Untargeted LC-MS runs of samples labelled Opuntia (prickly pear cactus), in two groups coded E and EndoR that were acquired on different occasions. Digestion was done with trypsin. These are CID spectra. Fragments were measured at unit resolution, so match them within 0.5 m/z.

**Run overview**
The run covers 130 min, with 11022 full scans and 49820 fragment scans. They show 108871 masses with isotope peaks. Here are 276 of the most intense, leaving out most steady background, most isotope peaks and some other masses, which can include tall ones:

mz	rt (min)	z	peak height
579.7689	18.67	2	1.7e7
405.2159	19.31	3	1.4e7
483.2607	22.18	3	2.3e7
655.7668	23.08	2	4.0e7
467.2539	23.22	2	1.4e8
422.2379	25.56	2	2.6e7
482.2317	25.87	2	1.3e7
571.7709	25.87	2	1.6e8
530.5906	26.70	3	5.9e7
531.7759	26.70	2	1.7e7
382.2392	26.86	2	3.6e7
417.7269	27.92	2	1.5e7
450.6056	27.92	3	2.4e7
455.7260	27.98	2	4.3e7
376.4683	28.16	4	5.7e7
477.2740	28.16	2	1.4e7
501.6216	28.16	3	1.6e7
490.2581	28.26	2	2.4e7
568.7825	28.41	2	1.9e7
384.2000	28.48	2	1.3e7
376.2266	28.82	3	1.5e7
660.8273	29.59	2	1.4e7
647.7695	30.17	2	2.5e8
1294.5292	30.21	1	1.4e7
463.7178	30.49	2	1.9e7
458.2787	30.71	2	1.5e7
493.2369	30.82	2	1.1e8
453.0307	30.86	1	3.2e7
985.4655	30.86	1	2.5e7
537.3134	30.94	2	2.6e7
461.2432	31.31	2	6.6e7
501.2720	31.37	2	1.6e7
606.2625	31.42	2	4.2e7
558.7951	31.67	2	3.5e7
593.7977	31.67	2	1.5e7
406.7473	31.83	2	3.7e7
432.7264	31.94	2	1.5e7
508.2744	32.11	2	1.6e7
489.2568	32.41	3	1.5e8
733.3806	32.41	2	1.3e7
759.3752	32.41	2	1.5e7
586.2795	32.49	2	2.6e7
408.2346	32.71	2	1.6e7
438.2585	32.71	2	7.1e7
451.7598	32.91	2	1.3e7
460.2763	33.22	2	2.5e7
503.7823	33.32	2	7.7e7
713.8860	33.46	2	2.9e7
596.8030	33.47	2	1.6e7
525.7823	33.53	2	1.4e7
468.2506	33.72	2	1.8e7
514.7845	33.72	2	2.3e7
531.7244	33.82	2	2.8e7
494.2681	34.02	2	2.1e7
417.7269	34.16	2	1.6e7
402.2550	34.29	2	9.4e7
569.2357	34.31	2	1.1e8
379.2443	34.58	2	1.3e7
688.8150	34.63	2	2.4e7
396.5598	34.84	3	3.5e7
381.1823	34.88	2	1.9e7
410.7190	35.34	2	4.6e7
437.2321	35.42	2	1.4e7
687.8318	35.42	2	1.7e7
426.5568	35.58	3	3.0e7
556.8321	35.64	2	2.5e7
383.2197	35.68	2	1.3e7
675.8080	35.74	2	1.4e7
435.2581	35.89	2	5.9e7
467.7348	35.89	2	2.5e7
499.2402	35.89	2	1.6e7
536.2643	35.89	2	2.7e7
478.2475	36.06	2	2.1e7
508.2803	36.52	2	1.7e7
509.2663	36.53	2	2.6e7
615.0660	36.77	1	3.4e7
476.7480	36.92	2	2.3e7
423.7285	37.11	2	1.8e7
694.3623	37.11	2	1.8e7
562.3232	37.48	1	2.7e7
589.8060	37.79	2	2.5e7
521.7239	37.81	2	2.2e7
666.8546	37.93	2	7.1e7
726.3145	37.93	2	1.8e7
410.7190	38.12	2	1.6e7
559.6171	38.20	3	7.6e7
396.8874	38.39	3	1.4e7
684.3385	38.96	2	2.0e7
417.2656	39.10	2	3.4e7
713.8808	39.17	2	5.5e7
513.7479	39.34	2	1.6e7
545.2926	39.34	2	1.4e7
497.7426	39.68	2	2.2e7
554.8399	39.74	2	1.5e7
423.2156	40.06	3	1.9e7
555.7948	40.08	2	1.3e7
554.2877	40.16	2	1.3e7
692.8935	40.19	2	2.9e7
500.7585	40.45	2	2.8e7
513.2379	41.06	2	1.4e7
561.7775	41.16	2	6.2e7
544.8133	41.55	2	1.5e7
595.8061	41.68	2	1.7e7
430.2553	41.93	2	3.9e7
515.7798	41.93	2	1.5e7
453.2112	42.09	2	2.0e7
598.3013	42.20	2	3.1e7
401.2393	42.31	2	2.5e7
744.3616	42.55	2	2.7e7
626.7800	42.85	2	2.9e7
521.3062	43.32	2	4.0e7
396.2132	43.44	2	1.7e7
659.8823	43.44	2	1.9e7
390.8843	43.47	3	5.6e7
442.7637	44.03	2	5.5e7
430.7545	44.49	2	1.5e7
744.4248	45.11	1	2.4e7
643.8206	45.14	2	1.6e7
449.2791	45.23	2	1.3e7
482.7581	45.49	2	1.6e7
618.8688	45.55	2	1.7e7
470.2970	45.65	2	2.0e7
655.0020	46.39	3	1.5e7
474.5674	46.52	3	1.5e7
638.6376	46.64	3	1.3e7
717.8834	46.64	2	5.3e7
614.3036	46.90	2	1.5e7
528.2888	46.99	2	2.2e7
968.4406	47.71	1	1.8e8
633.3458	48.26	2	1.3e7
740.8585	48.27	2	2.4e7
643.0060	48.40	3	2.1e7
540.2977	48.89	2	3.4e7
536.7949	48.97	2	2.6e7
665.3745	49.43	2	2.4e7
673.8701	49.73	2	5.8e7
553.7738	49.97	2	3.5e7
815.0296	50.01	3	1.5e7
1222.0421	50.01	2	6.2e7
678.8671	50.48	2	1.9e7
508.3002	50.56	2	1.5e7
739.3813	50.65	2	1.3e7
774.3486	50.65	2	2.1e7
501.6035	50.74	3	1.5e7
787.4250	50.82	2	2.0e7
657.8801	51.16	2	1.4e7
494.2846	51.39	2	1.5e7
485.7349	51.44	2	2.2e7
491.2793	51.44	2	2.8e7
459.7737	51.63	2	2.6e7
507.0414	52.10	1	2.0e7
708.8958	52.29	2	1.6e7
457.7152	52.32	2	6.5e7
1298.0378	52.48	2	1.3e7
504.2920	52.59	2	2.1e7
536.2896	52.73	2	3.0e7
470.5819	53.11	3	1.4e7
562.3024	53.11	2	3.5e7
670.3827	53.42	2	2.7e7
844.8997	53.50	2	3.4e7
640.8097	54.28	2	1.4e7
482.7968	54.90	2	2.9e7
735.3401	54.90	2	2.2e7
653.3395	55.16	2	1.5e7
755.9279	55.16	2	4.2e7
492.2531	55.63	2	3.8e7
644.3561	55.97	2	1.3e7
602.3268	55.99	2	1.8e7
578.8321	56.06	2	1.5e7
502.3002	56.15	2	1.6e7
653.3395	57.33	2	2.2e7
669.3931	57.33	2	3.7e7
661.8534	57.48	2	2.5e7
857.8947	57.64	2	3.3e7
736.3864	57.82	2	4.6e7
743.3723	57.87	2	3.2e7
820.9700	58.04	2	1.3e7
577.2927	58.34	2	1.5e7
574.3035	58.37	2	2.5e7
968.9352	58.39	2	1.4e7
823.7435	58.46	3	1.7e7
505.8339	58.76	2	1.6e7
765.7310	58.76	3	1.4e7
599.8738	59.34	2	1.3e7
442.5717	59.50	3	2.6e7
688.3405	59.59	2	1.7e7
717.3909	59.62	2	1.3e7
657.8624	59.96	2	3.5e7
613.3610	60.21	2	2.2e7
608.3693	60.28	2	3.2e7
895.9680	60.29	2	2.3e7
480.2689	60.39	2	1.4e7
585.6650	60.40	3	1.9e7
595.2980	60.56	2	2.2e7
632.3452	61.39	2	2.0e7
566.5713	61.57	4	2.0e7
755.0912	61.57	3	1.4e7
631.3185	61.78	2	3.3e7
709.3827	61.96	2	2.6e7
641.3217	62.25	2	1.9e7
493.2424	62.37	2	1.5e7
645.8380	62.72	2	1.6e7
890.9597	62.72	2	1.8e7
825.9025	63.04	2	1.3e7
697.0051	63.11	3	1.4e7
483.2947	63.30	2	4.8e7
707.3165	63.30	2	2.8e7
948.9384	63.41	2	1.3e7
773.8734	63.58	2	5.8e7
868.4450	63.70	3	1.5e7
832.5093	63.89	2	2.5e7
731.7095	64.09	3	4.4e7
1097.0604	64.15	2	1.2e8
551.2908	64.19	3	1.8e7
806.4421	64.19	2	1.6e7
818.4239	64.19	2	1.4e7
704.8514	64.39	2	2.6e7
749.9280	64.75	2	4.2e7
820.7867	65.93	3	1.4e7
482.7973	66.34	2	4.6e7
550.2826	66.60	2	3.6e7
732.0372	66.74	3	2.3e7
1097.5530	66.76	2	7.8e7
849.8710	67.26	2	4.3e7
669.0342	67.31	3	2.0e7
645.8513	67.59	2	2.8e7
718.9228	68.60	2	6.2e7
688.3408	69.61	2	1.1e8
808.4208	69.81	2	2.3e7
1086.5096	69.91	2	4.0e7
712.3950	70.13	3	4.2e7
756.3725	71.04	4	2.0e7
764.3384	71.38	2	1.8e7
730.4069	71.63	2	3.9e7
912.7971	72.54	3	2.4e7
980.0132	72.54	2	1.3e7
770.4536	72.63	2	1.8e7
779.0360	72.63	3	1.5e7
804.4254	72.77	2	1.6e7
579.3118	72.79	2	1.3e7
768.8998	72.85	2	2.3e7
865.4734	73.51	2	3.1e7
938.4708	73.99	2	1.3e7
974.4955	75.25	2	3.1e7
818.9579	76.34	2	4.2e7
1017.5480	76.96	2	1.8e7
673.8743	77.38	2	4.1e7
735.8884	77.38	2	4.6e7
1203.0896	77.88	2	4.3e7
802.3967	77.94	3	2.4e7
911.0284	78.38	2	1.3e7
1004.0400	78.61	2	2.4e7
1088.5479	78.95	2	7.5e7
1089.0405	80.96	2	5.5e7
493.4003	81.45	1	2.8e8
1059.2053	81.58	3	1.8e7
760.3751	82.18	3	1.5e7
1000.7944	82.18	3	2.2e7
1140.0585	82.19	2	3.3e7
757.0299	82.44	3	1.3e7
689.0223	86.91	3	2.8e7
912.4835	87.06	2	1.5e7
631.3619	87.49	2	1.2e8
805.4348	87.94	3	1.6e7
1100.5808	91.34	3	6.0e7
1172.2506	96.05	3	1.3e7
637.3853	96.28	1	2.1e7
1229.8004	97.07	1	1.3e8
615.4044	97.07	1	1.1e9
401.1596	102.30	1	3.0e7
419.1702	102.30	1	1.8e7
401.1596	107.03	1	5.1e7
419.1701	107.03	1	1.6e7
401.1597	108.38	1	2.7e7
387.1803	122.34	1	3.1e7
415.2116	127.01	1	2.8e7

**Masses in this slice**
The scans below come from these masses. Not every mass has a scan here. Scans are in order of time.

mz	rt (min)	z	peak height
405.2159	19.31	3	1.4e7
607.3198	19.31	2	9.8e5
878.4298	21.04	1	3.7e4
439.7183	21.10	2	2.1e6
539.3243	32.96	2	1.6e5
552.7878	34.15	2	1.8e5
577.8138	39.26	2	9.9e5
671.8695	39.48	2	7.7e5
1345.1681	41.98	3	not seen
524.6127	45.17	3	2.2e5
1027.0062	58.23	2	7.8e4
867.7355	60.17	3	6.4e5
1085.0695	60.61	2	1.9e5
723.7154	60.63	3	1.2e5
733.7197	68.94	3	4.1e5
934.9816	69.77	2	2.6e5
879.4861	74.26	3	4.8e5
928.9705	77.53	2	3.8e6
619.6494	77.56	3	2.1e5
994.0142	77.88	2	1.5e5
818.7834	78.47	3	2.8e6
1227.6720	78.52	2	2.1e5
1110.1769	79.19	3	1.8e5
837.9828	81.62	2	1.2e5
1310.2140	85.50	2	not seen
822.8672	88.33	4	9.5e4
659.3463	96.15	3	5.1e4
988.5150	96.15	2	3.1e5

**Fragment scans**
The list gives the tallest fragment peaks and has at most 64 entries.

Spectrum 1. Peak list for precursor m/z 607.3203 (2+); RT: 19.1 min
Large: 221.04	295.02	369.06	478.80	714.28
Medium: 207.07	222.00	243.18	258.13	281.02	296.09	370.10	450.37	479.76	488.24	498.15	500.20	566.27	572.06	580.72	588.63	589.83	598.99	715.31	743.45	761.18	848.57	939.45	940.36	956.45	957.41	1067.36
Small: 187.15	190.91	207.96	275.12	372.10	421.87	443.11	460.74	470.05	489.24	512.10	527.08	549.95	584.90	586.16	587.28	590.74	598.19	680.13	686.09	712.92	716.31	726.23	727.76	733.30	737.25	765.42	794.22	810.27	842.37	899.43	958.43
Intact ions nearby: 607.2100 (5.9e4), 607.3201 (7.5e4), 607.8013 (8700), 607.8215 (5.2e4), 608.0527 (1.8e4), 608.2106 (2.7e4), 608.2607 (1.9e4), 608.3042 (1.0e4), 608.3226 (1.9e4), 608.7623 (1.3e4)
Candidate sequences:
1. AWGGKPENVQK [firm]
Matched peaks: {"b2": 258.13, "y2": 275.12, "b4": 372.10, "y7 2+": 421.87, "y8 2+": 450.37, "y9 2+": 478.80, "y4": 488.24, "y4 isotope": 489.24, "b5": 500.20, "y10 2+": 572.06, "precursor-H2O 2+": 598.19, "y6": 714.28, "y6 isotope": 715.31, "b7": 726.23, "y7": 842.37, "y8": 899.43, "b9": 939.45, "b9 isotope": 940.36, "y9": 956.45, "y9 isotope": 957.41, "b10": 1067.36}

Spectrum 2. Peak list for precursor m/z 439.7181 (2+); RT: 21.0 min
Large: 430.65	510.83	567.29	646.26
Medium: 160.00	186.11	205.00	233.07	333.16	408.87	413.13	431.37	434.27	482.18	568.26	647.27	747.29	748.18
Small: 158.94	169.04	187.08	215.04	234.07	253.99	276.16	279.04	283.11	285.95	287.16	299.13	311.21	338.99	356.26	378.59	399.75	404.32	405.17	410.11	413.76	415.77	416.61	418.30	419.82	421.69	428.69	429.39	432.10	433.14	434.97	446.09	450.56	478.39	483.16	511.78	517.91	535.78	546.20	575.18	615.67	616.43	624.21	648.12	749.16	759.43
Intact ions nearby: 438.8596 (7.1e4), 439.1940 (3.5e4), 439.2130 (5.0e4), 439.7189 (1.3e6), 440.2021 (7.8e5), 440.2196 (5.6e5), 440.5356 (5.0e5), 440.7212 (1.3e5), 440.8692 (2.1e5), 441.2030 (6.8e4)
Candidate sequences:
1. MTAEIGEK [good]
Matched peaks: {"a2": 205.00, "b2-H2O": 215.04, "b2": 233.07, "y3": 333.16, "precursor-H2O 2+": 430.65, "b4": 433.14, "b5": 546.20, "y6": 646.26, "y6 isotope": 647.27, "y7": 747.29, "y7 isotope": 748.18}

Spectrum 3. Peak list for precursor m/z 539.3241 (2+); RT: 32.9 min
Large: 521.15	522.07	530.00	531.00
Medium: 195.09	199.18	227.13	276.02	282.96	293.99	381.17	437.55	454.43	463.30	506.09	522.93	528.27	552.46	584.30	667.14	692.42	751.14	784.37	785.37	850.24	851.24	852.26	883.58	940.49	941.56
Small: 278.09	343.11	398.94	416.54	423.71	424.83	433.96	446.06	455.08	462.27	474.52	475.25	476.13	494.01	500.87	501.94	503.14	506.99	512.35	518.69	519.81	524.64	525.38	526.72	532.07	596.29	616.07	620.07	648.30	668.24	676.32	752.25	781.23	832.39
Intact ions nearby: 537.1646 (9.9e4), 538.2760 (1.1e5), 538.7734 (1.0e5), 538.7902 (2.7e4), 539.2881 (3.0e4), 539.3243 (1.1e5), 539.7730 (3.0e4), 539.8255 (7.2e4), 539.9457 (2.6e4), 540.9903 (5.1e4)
Candidate sequences:
1. HGVSIPAVAVK [firm]
Matched peaks: {"b2": 195.09, "b3-H2O": 276.02, "b3": 293.99, "b4": 381.17, "b5-H2O": 476.13, "b5": 494.01, "precursor-H2O 2+": 530.00, "y6": 584.30, "y8": 784.37, "b9": 832.39, "y9": 883.58, "y10": 940.49, "y10 isotope": 941.56}

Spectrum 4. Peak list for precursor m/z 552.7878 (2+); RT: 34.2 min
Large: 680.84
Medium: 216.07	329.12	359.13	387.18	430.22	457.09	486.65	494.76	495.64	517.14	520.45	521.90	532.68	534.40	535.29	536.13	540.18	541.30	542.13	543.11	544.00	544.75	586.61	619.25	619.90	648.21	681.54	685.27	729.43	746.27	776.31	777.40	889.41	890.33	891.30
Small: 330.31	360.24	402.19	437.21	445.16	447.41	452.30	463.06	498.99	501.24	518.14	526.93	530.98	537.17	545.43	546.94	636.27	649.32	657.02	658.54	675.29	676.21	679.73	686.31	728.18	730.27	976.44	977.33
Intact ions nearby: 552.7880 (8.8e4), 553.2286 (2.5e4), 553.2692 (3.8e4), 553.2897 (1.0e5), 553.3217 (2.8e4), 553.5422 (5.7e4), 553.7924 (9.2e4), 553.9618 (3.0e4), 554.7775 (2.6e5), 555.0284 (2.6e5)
Candidate sequences:
1. SQIGAFAAPDK [good]
Matched peaks: {"b2": 216.07, "b3": 329.12, "y3": 359.13, "y4": 430.22, "y9 2+": 445.16, "b5": 457.09, "y5": 501.24, "precursor-H2O 2+": 544.00, "y6": 648.21, "y6 isotope": 649.32, "b7": 675.29, "b8-H2O": 728.18, "b8": 746.27, "y8": 776.31, "y8 isotope": 777.40, "y9": 889.41, "y9 isotope": 890.33}

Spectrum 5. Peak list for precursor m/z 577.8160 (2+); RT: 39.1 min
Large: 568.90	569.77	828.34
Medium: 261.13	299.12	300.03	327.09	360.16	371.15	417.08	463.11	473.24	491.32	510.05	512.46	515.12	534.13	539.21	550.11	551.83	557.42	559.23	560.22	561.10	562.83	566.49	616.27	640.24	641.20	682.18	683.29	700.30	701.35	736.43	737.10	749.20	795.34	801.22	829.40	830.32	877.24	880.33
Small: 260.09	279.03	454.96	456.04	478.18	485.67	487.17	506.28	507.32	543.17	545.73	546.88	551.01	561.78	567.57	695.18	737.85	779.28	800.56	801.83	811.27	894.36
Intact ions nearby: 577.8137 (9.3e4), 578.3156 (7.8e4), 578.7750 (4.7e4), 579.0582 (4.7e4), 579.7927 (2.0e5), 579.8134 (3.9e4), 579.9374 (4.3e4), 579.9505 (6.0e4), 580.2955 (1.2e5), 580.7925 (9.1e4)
Candidate sequences:
1. YYQNLLVNK [firm]
Matched peaks: {"y2": 261.13, "a2": 299.12, "b2": 327.09, "y3": 360.16, "y4": 473.24, "precursor-H2O 2+": 568.90, "b5": 682.18, "y6": 700.30, "y6 isotope": 701.35, "b6": 795.34, "y7": 828.34, "y7 isotope": 829.40, "b7": 894.36}

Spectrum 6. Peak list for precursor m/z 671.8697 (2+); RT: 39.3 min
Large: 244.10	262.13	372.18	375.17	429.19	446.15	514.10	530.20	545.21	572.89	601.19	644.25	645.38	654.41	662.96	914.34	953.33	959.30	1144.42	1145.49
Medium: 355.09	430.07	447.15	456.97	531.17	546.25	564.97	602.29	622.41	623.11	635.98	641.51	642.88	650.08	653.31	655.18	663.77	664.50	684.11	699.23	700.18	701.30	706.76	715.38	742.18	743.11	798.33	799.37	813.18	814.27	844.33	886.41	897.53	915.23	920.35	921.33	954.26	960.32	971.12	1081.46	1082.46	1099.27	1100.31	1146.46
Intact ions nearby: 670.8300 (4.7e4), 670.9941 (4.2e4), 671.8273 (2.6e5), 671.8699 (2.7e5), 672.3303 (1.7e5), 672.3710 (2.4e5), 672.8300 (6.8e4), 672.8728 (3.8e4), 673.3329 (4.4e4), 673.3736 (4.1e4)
Candidate sequences:
1. VVGQDEAVVAISR [firm]
Matched peaks: {"y2": 262.13, "y3": 375.17, "y4": 446.15, "y4 isotope": 447.15, "y5": 545.21, "y5 isotope": 546.25, "y11 2+": 572.89, "y12 2+": 622.41, "y6": 644.25, "precursor-H2O 2+": 662.96, "b7": 699.23, "y7": 715.38, "b8": 798.33, "b8 isotope": 799.37, "y8": 844.33, "y9": 959.30, "b11": 1081.46, "b11 isotope": 1082.46, "y11": 1144.42}

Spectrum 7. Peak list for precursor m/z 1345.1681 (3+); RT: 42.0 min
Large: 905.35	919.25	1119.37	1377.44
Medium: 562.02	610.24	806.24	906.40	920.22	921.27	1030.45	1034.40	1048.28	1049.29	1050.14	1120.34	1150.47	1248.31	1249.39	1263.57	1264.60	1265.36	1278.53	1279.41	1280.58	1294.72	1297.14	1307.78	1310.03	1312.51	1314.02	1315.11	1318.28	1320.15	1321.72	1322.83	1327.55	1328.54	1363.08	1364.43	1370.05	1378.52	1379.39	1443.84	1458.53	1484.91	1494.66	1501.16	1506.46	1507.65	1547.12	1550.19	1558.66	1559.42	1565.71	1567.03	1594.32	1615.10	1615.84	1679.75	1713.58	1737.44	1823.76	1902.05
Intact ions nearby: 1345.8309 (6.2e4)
Candidate sequences:
1. IDHDEPVVEDEVEDDDDDDDEDDDEAEGGQDGDASGR [good]
Matched peaks: {"y6": 562.02, "b5": 610.24, "b7": 806.24, "b8": 905.35, "b8 isotope": 906.40, "y10": 919.25, "y10 isotope": 920.22, "b9 or y20 2+": 1034.40, "y11": 1048.28, "y11 isotope": 1049.29, "y12": 1119.37, "y12 isotope": 1120.34, "y13": 1248.31, "y24 2+": 1264.60, "b22 2+ or b11": 1278.53, "b12": 1377.44, "b13": 1506.46, "b13 isotope": 1507.65, "b29 2+": 1615.10, "b35 2+": 1902.05}

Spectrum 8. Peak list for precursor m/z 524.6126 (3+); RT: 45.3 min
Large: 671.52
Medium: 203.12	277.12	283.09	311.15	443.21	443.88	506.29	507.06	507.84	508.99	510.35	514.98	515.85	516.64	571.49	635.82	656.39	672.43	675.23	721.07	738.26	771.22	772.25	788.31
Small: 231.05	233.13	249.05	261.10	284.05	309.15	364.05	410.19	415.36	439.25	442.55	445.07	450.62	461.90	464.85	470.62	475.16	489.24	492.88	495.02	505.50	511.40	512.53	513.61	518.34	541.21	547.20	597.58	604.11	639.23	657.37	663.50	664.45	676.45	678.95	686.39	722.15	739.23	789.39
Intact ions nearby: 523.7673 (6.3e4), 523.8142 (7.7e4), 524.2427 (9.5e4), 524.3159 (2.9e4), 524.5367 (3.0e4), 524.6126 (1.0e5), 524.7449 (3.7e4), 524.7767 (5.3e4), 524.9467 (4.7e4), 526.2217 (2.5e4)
Candidate sequences:
1. MVAEYSGLLVQPHK [tentative]
Matched peaks: {"b2": 231.05, "y10 2+": 571.49, "y11 2+ or b12-H2O 2+": 635.82, "y12 2+": 671.52, "y6 or y13 2+": 721.07, "b7": 738.26, "b7 isotope": 739.23}

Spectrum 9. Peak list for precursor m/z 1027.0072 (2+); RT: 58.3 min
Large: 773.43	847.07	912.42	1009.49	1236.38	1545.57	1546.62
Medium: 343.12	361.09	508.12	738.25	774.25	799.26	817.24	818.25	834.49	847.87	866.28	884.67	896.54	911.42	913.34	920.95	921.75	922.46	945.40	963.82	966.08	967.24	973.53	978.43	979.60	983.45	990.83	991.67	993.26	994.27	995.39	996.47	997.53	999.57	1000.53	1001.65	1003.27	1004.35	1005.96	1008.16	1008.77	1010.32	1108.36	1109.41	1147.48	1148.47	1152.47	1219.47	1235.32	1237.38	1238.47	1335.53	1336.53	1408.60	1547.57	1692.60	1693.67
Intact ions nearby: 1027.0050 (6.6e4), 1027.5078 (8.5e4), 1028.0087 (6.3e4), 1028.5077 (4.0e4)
Candidate sequences:
1. C[Carbamidomethyl]TVFPLVQNQQYEEVAK [firm]
Matched peaks: {"b3": 361.09, "b4": 508.12, "y6": 738.25, "y13 2+": 773.43, "b7-H2O": 799.26, "b7": 817.24, "b7 isotope": 818.25, "y14 2+": 847.07, "y7": 866.28, "y15 2+": 896.54, "b8": 945.40, "y8": 994.27, "y9": 1108.36, "y9 isotope": 1109.41, "y10": 1236.38, "y10 isotope": 1237.38, "y11": 1335.53, "y11 isotope": 1336.53, "y13": 1545.57, "y13 isotope": 1546.62, "y14": 1692.60, "y14 isotope": 1693.67}

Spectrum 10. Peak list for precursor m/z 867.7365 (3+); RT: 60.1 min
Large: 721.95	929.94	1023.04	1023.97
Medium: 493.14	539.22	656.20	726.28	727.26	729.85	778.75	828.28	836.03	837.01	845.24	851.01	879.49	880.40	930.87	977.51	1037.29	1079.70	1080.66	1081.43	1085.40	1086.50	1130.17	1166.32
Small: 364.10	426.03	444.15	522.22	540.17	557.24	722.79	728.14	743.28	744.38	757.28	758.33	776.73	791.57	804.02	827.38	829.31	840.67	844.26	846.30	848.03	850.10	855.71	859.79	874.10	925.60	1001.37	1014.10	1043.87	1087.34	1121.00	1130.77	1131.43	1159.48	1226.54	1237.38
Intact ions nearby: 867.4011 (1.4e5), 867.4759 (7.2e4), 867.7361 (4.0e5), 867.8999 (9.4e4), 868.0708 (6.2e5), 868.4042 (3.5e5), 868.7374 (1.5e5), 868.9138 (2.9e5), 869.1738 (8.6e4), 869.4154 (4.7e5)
Candidate sequences:
1. DNLTLWTSDLPDEGDDAPKGDGAAK [good]
Matched peaks: {"b5-H2O": 539.22, "b5": 557.24, "y15 2+": 721.95, "b6-NH3 or y8-NH3": 726.28, "b6 or y8": 743.28, "y16 2+": 778.75, "y23 3+": 791.57, "y17 2+": 836.03, "b7": 844.26, "y18 2+": 879.49, "y19 2+ or b17 2+": 929.94, "y20-H2O 2+": 1014.10, "y20 2+": 1023.04, "y21 2+": 1079.70, "y22 2+": 1130.17, "b10": 1159.48}

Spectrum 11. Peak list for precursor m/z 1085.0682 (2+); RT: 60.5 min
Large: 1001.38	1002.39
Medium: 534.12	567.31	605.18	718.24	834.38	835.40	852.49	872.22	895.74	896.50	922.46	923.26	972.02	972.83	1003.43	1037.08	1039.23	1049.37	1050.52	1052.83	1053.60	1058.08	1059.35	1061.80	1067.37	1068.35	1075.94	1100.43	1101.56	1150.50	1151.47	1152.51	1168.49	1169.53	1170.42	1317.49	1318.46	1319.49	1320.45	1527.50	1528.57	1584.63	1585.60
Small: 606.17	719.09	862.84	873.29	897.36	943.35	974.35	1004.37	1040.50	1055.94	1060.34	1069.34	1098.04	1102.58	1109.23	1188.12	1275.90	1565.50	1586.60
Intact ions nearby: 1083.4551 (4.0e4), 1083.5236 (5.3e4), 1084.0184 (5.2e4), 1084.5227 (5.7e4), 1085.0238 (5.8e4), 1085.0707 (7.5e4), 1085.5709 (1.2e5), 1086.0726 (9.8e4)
Candidate sequences:
1. ILVTGTGPIGC[Carbamidomethyl]VPGELASQGSR [firm]
Matched peaks: {"y5": 534.12, "b6-H2O": 567.31, "y6": 605.18, "y7": 718.24, "y7 isotope": 719.09, "b9-H2O": 834.38, "b9-H2O isotope": 835.40, "b9": 852.49, "y18-H2O 2+": 862.84, "y19 2+": 922.46, "y20 2+": 972.02, "y10": 1001.38, "y10 isotope": 1002.39, "precursor-H2O 2+": 1075.94, "y11": 1100.43, "b12-H2O": 1150.50, "b12": 1168.49, "b12 isotope": 1169.53, "y13": 1317.49, "y15": 1527.50, "y16": 1584.63, "y16 isotope": 1585.60}

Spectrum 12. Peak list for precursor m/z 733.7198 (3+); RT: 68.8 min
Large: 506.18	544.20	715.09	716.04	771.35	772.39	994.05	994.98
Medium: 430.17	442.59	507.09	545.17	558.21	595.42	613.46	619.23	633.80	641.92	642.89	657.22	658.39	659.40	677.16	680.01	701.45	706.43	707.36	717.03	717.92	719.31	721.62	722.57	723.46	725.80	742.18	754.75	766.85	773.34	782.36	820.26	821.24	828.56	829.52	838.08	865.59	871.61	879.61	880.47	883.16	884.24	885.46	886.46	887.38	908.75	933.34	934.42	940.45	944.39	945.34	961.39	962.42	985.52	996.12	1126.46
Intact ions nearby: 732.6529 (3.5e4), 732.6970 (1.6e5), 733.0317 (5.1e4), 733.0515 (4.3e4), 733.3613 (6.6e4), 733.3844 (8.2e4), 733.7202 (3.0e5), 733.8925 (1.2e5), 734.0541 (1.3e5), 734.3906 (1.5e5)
Candidate sequences:
1. LVDLSNKPDWFININPEGK [firm]
Matched peaks: {"y4": 430.17, "y5": 544.20, "y5 isotope": 545.17, "y6": 657.22, "b11 2+": 658.39, "b12 2+ or y12 2+": 715.09, "y7": 771.35, "b14 2+": 828.56, "y17 2+": 994.05}

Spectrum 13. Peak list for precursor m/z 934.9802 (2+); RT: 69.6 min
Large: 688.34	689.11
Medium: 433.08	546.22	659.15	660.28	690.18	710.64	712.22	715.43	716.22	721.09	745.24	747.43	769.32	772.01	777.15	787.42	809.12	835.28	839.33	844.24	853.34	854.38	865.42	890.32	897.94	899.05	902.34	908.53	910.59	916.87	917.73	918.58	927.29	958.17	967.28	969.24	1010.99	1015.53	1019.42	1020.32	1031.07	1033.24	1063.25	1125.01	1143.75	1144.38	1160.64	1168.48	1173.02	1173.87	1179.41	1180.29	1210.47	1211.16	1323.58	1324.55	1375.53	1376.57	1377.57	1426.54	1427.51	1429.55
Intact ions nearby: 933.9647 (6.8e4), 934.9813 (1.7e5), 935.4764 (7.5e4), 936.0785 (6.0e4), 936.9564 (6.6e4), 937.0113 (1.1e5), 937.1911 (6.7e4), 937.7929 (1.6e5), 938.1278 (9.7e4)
Candidate sequences:
1. [Gln->pyro-Glu]-QALHLLQDNYPEFVAK [firm]
Matched peaks: {"b4": 433.08, "b5": 546.22, "b6": 659.15, "b6 isotope": 660.28, "b7-H2O": 769.32, "b7 or y13 2+": 787.42, "y7": 853.34, "b8": 902.34, "y8": 967.28, "b10": 1179.41, "b10 isotope": 1180.29, "y10": 1210.47, "y11": 1323.58, "y11 isotope": 1324.55}

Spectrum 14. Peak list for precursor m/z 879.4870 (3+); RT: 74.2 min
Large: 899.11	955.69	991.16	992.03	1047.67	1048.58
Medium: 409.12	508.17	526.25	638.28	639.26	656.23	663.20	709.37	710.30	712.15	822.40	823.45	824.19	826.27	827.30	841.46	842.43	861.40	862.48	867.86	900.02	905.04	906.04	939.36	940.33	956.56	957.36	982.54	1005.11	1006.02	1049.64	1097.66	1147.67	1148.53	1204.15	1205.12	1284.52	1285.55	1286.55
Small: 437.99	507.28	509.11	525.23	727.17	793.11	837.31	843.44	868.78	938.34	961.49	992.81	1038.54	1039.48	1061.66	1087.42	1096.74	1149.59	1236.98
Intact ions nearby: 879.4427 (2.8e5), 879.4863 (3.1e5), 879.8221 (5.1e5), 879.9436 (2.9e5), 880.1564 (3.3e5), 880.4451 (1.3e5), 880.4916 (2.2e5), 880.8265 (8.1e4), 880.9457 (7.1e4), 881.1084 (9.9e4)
Candidate sequences:
1. QTITVLALNNAAMGSLTSGHPLSVIK [good]
Matched peaks: {"b5-H2O": 525.23, "b5-NH3": 526.25, "b6 or y6": 656.23, "b7-H2O": 709.37, "b8-NH3": 823.45, "y18 2+": 899.11, "y19 2+": 955.69, "y20 2+ or b20 2+": 991.16, "y21 2+": 1047.67, "y23 2+": 1147.67, "y24 2+": 1204.15}

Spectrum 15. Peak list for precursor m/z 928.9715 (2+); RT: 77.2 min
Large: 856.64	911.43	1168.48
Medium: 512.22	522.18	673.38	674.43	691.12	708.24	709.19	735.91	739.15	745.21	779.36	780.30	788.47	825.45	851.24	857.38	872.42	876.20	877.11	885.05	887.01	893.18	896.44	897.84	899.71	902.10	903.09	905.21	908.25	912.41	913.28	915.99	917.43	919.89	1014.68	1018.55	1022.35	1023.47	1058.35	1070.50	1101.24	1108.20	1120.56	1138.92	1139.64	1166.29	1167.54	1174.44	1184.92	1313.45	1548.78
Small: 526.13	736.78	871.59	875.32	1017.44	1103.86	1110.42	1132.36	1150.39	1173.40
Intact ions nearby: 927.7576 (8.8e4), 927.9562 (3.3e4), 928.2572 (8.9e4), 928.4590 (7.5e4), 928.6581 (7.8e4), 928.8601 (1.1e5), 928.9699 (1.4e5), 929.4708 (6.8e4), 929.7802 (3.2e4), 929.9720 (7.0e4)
Candidate sequences:
1. TAAATQFGSGWAWLVYK [good]
Matched peaks: {"y4": 522.18, "b6-H2O": 526.13, "b7": 691.12, "y5": 708.24, "y6": 779.36, "b10-NH3": 875.32, "precursor-H2O 2+": 919.89, "y8": 1022.35, "y8 isotope": 1023.47, "b12-NH3": 1132.36, "y10": 1166.29, "y11": 1313.45}

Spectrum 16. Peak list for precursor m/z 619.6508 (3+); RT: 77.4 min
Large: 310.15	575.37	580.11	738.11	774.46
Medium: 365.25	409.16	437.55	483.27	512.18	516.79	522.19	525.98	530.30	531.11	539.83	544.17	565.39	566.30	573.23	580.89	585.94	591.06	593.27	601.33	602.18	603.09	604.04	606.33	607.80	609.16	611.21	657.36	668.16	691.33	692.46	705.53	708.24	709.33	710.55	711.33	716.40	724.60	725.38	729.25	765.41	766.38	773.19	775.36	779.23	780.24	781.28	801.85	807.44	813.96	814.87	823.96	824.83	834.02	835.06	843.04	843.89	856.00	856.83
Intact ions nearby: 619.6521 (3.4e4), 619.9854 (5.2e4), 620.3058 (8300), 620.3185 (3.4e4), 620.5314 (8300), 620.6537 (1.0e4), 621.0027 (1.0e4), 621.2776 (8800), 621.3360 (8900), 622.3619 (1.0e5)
The same neutral mass as scan 15, at another charge and at about the same time. The peaks in common include that scan's y4, y5 and y6.
Candidate sequences:
1. TAAATQFGSGWAWLVYK [firm]
Matched peaks: {"y2": 310.15, "y3": 409.16, "y4": 522.19, "b11 2+": 539.83, "b6": 544.17, "b12 2+": 575.37, "y11 2+": 657.36, "b13 2+": 668.16, "b7 or y5-NH3": 691.33, "y5": 708.24, "b15 2+": 774.46, "y6": 779.23, "y14 2+": 807.44, "y15 2+": 843.04, "b16 2+": 856.00}

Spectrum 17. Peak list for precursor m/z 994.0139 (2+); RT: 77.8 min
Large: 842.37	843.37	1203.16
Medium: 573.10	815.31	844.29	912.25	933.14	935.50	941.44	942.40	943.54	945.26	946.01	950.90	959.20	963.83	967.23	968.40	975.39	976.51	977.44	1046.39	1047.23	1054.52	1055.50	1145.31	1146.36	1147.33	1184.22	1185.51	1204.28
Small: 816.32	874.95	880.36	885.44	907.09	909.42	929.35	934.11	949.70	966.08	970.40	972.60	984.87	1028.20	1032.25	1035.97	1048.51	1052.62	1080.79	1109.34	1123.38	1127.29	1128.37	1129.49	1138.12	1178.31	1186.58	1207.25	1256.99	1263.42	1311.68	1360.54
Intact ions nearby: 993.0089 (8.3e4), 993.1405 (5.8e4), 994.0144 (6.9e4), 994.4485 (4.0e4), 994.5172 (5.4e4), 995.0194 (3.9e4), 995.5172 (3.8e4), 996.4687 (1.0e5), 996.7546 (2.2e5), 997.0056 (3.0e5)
Candidate sequences:
1. WSEQEAAMLVPGDIISIK [good]
Matched peaks: {"y5": 573.10, "y8": 842.37, "y8 isotope": 843.37, "b8": 933.14, "b8 isotope": 934.11, "y9": 941.44, "precursor-H2O 2+": 984.87, "b9-H2O": 1028.20, "b9": 1046.39, "y10": 1054.52, "y10 isotope": 1055.50, "b10-H2O": 1127.29, "b10-NH3": 1128.37, "b10": 1145.31, "b10 isotope": 1146.36, "y11": 1185.51, "y11 isotope": 1186.58}

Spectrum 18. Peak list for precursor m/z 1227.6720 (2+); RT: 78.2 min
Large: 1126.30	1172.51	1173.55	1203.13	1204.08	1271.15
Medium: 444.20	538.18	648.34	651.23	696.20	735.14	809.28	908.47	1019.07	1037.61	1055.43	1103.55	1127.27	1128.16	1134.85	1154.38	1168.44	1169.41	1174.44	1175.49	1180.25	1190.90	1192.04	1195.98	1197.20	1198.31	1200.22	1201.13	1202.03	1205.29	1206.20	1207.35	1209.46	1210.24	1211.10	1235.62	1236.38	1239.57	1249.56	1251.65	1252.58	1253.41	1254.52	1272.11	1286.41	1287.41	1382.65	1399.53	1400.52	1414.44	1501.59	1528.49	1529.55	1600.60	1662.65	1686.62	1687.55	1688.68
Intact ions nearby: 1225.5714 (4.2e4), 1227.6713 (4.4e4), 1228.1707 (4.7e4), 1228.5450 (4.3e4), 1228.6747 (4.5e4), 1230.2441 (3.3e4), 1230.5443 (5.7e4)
Candidate sequences:
1. SLLLELVSAELNPETGSEKPTVK [good]
Matched peaks: {"y4": 444.20, "b5-H2O": 538.18, "b6-H2O": 651.23, "b9-H2O": 908.47, "b10-H2O": 1037.61, "b10": 1055.43, "y11-H2O or b22 2+": 1154.38, "b11": 1168.44, "y11": 1172.51, "y11 isotope": 1173.55, "y12": 1286.41, "y13": 1399.53, "y13 isotope": 1400.52, "y14": 1528.49, "y14 isotope": 1529.55, "y16": 1686.62}

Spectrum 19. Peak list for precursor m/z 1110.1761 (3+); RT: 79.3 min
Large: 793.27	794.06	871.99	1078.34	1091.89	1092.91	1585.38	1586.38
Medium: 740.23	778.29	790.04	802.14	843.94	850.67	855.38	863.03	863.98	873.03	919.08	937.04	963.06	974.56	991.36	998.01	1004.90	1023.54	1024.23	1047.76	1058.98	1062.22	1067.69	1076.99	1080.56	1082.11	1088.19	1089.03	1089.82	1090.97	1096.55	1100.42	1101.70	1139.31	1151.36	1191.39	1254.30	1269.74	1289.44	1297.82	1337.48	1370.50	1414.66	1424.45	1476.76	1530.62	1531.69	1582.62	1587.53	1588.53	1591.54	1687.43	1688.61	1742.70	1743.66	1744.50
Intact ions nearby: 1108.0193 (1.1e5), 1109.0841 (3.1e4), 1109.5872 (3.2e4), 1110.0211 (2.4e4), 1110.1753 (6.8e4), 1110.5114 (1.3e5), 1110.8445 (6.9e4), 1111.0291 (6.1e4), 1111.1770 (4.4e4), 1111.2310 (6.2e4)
Candidate sequences:
1. IKEAFNNAYVFASWTPDTDC[Carbamidomethyl]C[Carbamidomethyl]EWYLVK isolated at M+1 [good]
Matched peaks: {"y13 2+": 843.94, "b15-H2O 2+": 863.03, "b15 2+": 871.99, "y14 2+": 937.04, "b19-H2O 2+": 1076.99, "y17 2+": 1089.82, "y18 2+": 1139.31, "b11": 1297.82, "y22 2+": 1370.50, "y12": 1585.38, "y12 isotope": 1586.38, "b26 2+": 1591.54, "b15": 1742.70, "b15 isotope": 1743.66}

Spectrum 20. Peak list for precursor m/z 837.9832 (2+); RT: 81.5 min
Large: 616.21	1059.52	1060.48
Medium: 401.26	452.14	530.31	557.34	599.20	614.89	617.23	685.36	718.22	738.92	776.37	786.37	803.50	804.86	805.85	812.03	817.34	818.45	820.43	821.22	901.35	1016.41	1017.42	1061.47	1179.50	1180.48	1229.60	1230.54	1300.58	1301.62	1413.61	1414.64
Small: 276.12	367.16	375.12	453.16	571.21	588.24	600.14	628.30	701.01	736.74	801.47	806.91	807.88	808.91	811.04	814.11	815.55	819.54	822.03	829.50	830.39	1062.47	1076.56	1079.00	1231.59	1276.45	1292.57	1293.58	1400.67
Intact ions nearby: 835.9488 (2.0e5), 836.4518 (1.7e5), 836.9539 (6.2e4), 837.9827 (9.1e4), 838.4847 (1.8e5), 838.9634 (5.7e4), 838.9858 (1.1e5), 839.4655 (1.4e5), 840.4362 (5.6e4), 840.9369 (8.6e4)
Candidate sequences:
1. FQVAGLPTNINFLLK [good]
Matched peaks: {"b2": 276.12, "b3": 375.12, "y9 2+": 530.31, "a6": 588.24, "b6-NH3": 599.20, "b6": 616.21, "b6 isotope": 617.23, "y9": 1059.52, "y11": 1229.60, "y11 isotope": 1230.54, "y12": 1300.58}

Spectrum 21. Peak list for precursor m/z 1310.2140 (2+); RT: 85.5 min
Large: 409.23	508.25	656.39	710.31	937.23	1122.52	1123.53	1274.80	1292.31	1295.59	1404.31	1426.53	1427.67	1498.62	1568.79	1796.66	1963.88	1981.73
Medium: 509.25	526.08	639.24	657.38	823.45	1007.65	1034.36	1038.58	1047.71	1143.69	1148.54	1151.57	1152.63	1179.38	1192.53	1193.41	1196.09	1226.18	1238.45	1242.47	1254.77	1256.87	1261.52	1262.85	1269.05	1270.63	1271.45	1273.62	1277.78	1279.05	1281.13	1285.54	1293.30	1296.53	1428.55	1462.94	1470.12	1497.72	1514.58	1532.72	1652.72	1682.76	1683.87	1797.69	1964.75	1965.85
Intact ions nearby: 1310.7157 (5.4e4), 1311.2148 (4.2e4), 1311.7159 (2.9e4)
Candidate sequences:
1. [Gln->pyro-Glu]-QTITVLALNNAAMGSLTSGHPLSVIK [firm]
Matched peaks: {"b5-H2O": 508.25, "b5": 526.08, "b6": 639.24, "y6": 656.39, "y6 isotope": 657.38, "b7": 710.31, "b8": 823.45, "y9 or b9": 937.23, "b10-NH3": 1034.36, "y10": 1038.58, "y21 2+": 1047.71, "b11": 1122.52, "b11 isotope": 1123.53, "y11": 1151.57, "y11 isotope": 1152.63, "b12": 1193.41, "y12": 1238.45, "y25 2+": 1254.77, "y13": 1295.59, "y13 isotope": 1296.53, "y14": 1426.53, "y14 isotope": 1427.67, "y15": 1497.72, "y16": 1568.79, "y17 or b17": 1682.76, "y18": 1796.66, "y18 isotope": 1797.69, "b20": 1963.88, "b20 isotope": 1964.75}

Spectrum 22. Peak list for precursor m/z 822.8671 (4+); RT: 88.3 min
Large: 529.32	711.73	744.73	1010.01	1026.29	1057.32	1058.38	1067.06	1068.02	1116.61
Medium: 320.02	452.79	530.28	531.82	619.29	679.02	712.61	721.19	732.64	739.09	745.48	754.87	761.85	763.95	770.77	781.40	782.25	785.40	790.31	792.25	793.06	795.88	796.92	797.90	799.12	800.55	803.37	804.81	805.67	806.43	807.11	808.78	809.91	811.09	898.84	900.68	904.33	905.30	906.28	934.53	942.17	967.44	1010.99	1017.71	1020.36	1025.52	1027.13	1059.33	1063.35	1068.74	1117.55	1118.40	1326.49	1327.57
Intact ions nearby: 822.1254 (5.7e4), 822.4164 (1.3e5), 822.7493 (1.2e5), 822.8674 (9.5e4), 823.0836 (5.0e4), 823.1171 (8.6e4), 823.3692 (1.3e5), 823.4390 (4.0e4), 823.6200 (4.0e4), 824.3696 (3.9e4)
Candidate sequences: unidentified

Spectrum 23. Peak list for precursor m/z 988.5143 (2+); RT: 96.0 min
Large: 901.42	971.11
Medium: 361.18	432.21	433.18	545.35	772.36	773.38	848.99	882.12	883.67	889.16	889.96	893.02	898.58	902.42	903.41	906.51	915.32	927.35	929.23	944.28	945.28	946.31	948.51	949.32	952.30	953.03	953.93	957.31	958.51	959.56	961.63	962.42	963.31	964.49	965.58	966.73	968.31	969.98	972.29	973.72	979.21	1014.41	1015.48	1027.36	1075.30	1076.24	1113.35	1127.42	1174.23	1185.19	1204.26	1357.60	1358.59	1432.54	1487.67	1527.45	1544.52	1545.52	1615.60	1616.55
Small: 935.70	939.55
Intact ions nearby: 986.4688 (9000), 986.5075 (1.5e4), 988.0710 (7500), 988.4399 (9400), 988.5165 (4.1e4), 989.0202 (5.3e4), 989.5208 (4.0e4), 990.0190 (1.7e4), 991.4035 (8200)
Candidate sequences:
1. VNFEEDDLLENLLATIK [firm]
Matched peaks: {"y3": 361.18, "y4": 432.21, "y4 isotope": 433.18, "y7": 772.36, "y7 isotope": 773.38, "y8": 901.42, "y8 isotope": 902.42, "b8-H2O": 944.28, "b8-NH3": 945.28, "b8": 962.42, "b8 isotope": 963.31, "precursor-H2O 2+": 979.21, "y9": 1014.41, "y9 isotope": 1015.48, "b9": 1075.30, "b9 isotope": 1076.24, "y10": 1127.42, "b10": 1204.26, "y12": 1357.60, "b13-NH3": 1527.45, "b13": 1544.52, "b13 isotope": 1545.52, "b14 or y14": 1615.60}

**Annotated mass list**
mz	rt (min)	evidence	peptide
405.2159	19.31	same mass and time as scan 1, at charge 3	AWGGKPENVQK
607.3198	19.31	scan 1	AWGGKPENVQK
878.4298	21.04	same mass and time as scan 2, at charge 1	MTAEIGEK
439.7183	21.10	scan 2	MTAEIGEK
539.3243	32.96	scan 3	HGVSIPAVAVK
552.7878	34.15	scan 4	SQIGAFAAPDK
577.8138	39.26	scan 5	YYQNLLVNK
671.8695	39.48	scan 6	VVGQDEAVVAISR
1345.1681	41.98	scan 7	IDHDEPVVEDEVEDDDDDDDEDDDEAEGGQDGDASGR
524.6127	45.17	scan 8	MVAEYSGLLVQPHK (uncertain)
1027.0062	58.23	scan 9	C[Carbamidomethyl]TVFPLVQNQQYEEVAK
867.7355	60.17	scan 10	DNLTLWTSDLPDEGDDAPKGDGAAK
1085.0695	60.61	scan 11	ILVTGTGPIGC[Carbamidomethyl]VPGELASQGSR
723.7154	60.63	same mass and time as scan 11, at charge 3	ILVTGTGPIGC[Carbamidomethyl]VPGELASQGSR
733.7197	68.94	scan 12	LVDLSNKPDWFININPEGK
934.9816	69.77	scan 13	[Gln->pyro-Glu]-QALHLLQDNYPEFVAK
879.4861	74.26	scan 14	QTITVLALNNAAMGSLTSGHPLSVIK
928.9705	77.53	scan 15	TAAATQFGSGWAWLVYK
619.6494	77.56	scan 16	TAAATQFGSGWAWLVYK
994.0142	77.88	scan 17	WSEQEAAMLVPGDIISIK
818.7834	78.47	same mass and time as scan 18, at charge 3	SLLLELVSAELNPETGSEKPTVK
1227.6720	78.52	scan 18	SLLLELVSAELNPETGSEKPTVK
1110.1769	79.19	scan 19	IKEAFNNAYVFASWTPDTDC[Carbamidomethyl]C[Carbamidomethyl]EWYLVK isolated at M+1
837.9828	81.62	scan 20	FQVAGLPTNINFLLK
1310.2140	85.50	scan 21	[Gln->pyro-Glu]-QTITVLALNNAAMGSLTSGHPLSVIK
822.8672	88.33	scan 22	not assigned
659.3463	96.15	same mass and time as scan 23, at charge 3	VNFEEDDLLENLLATIK
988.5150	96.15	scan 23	VNFEEDDLLENLLATIK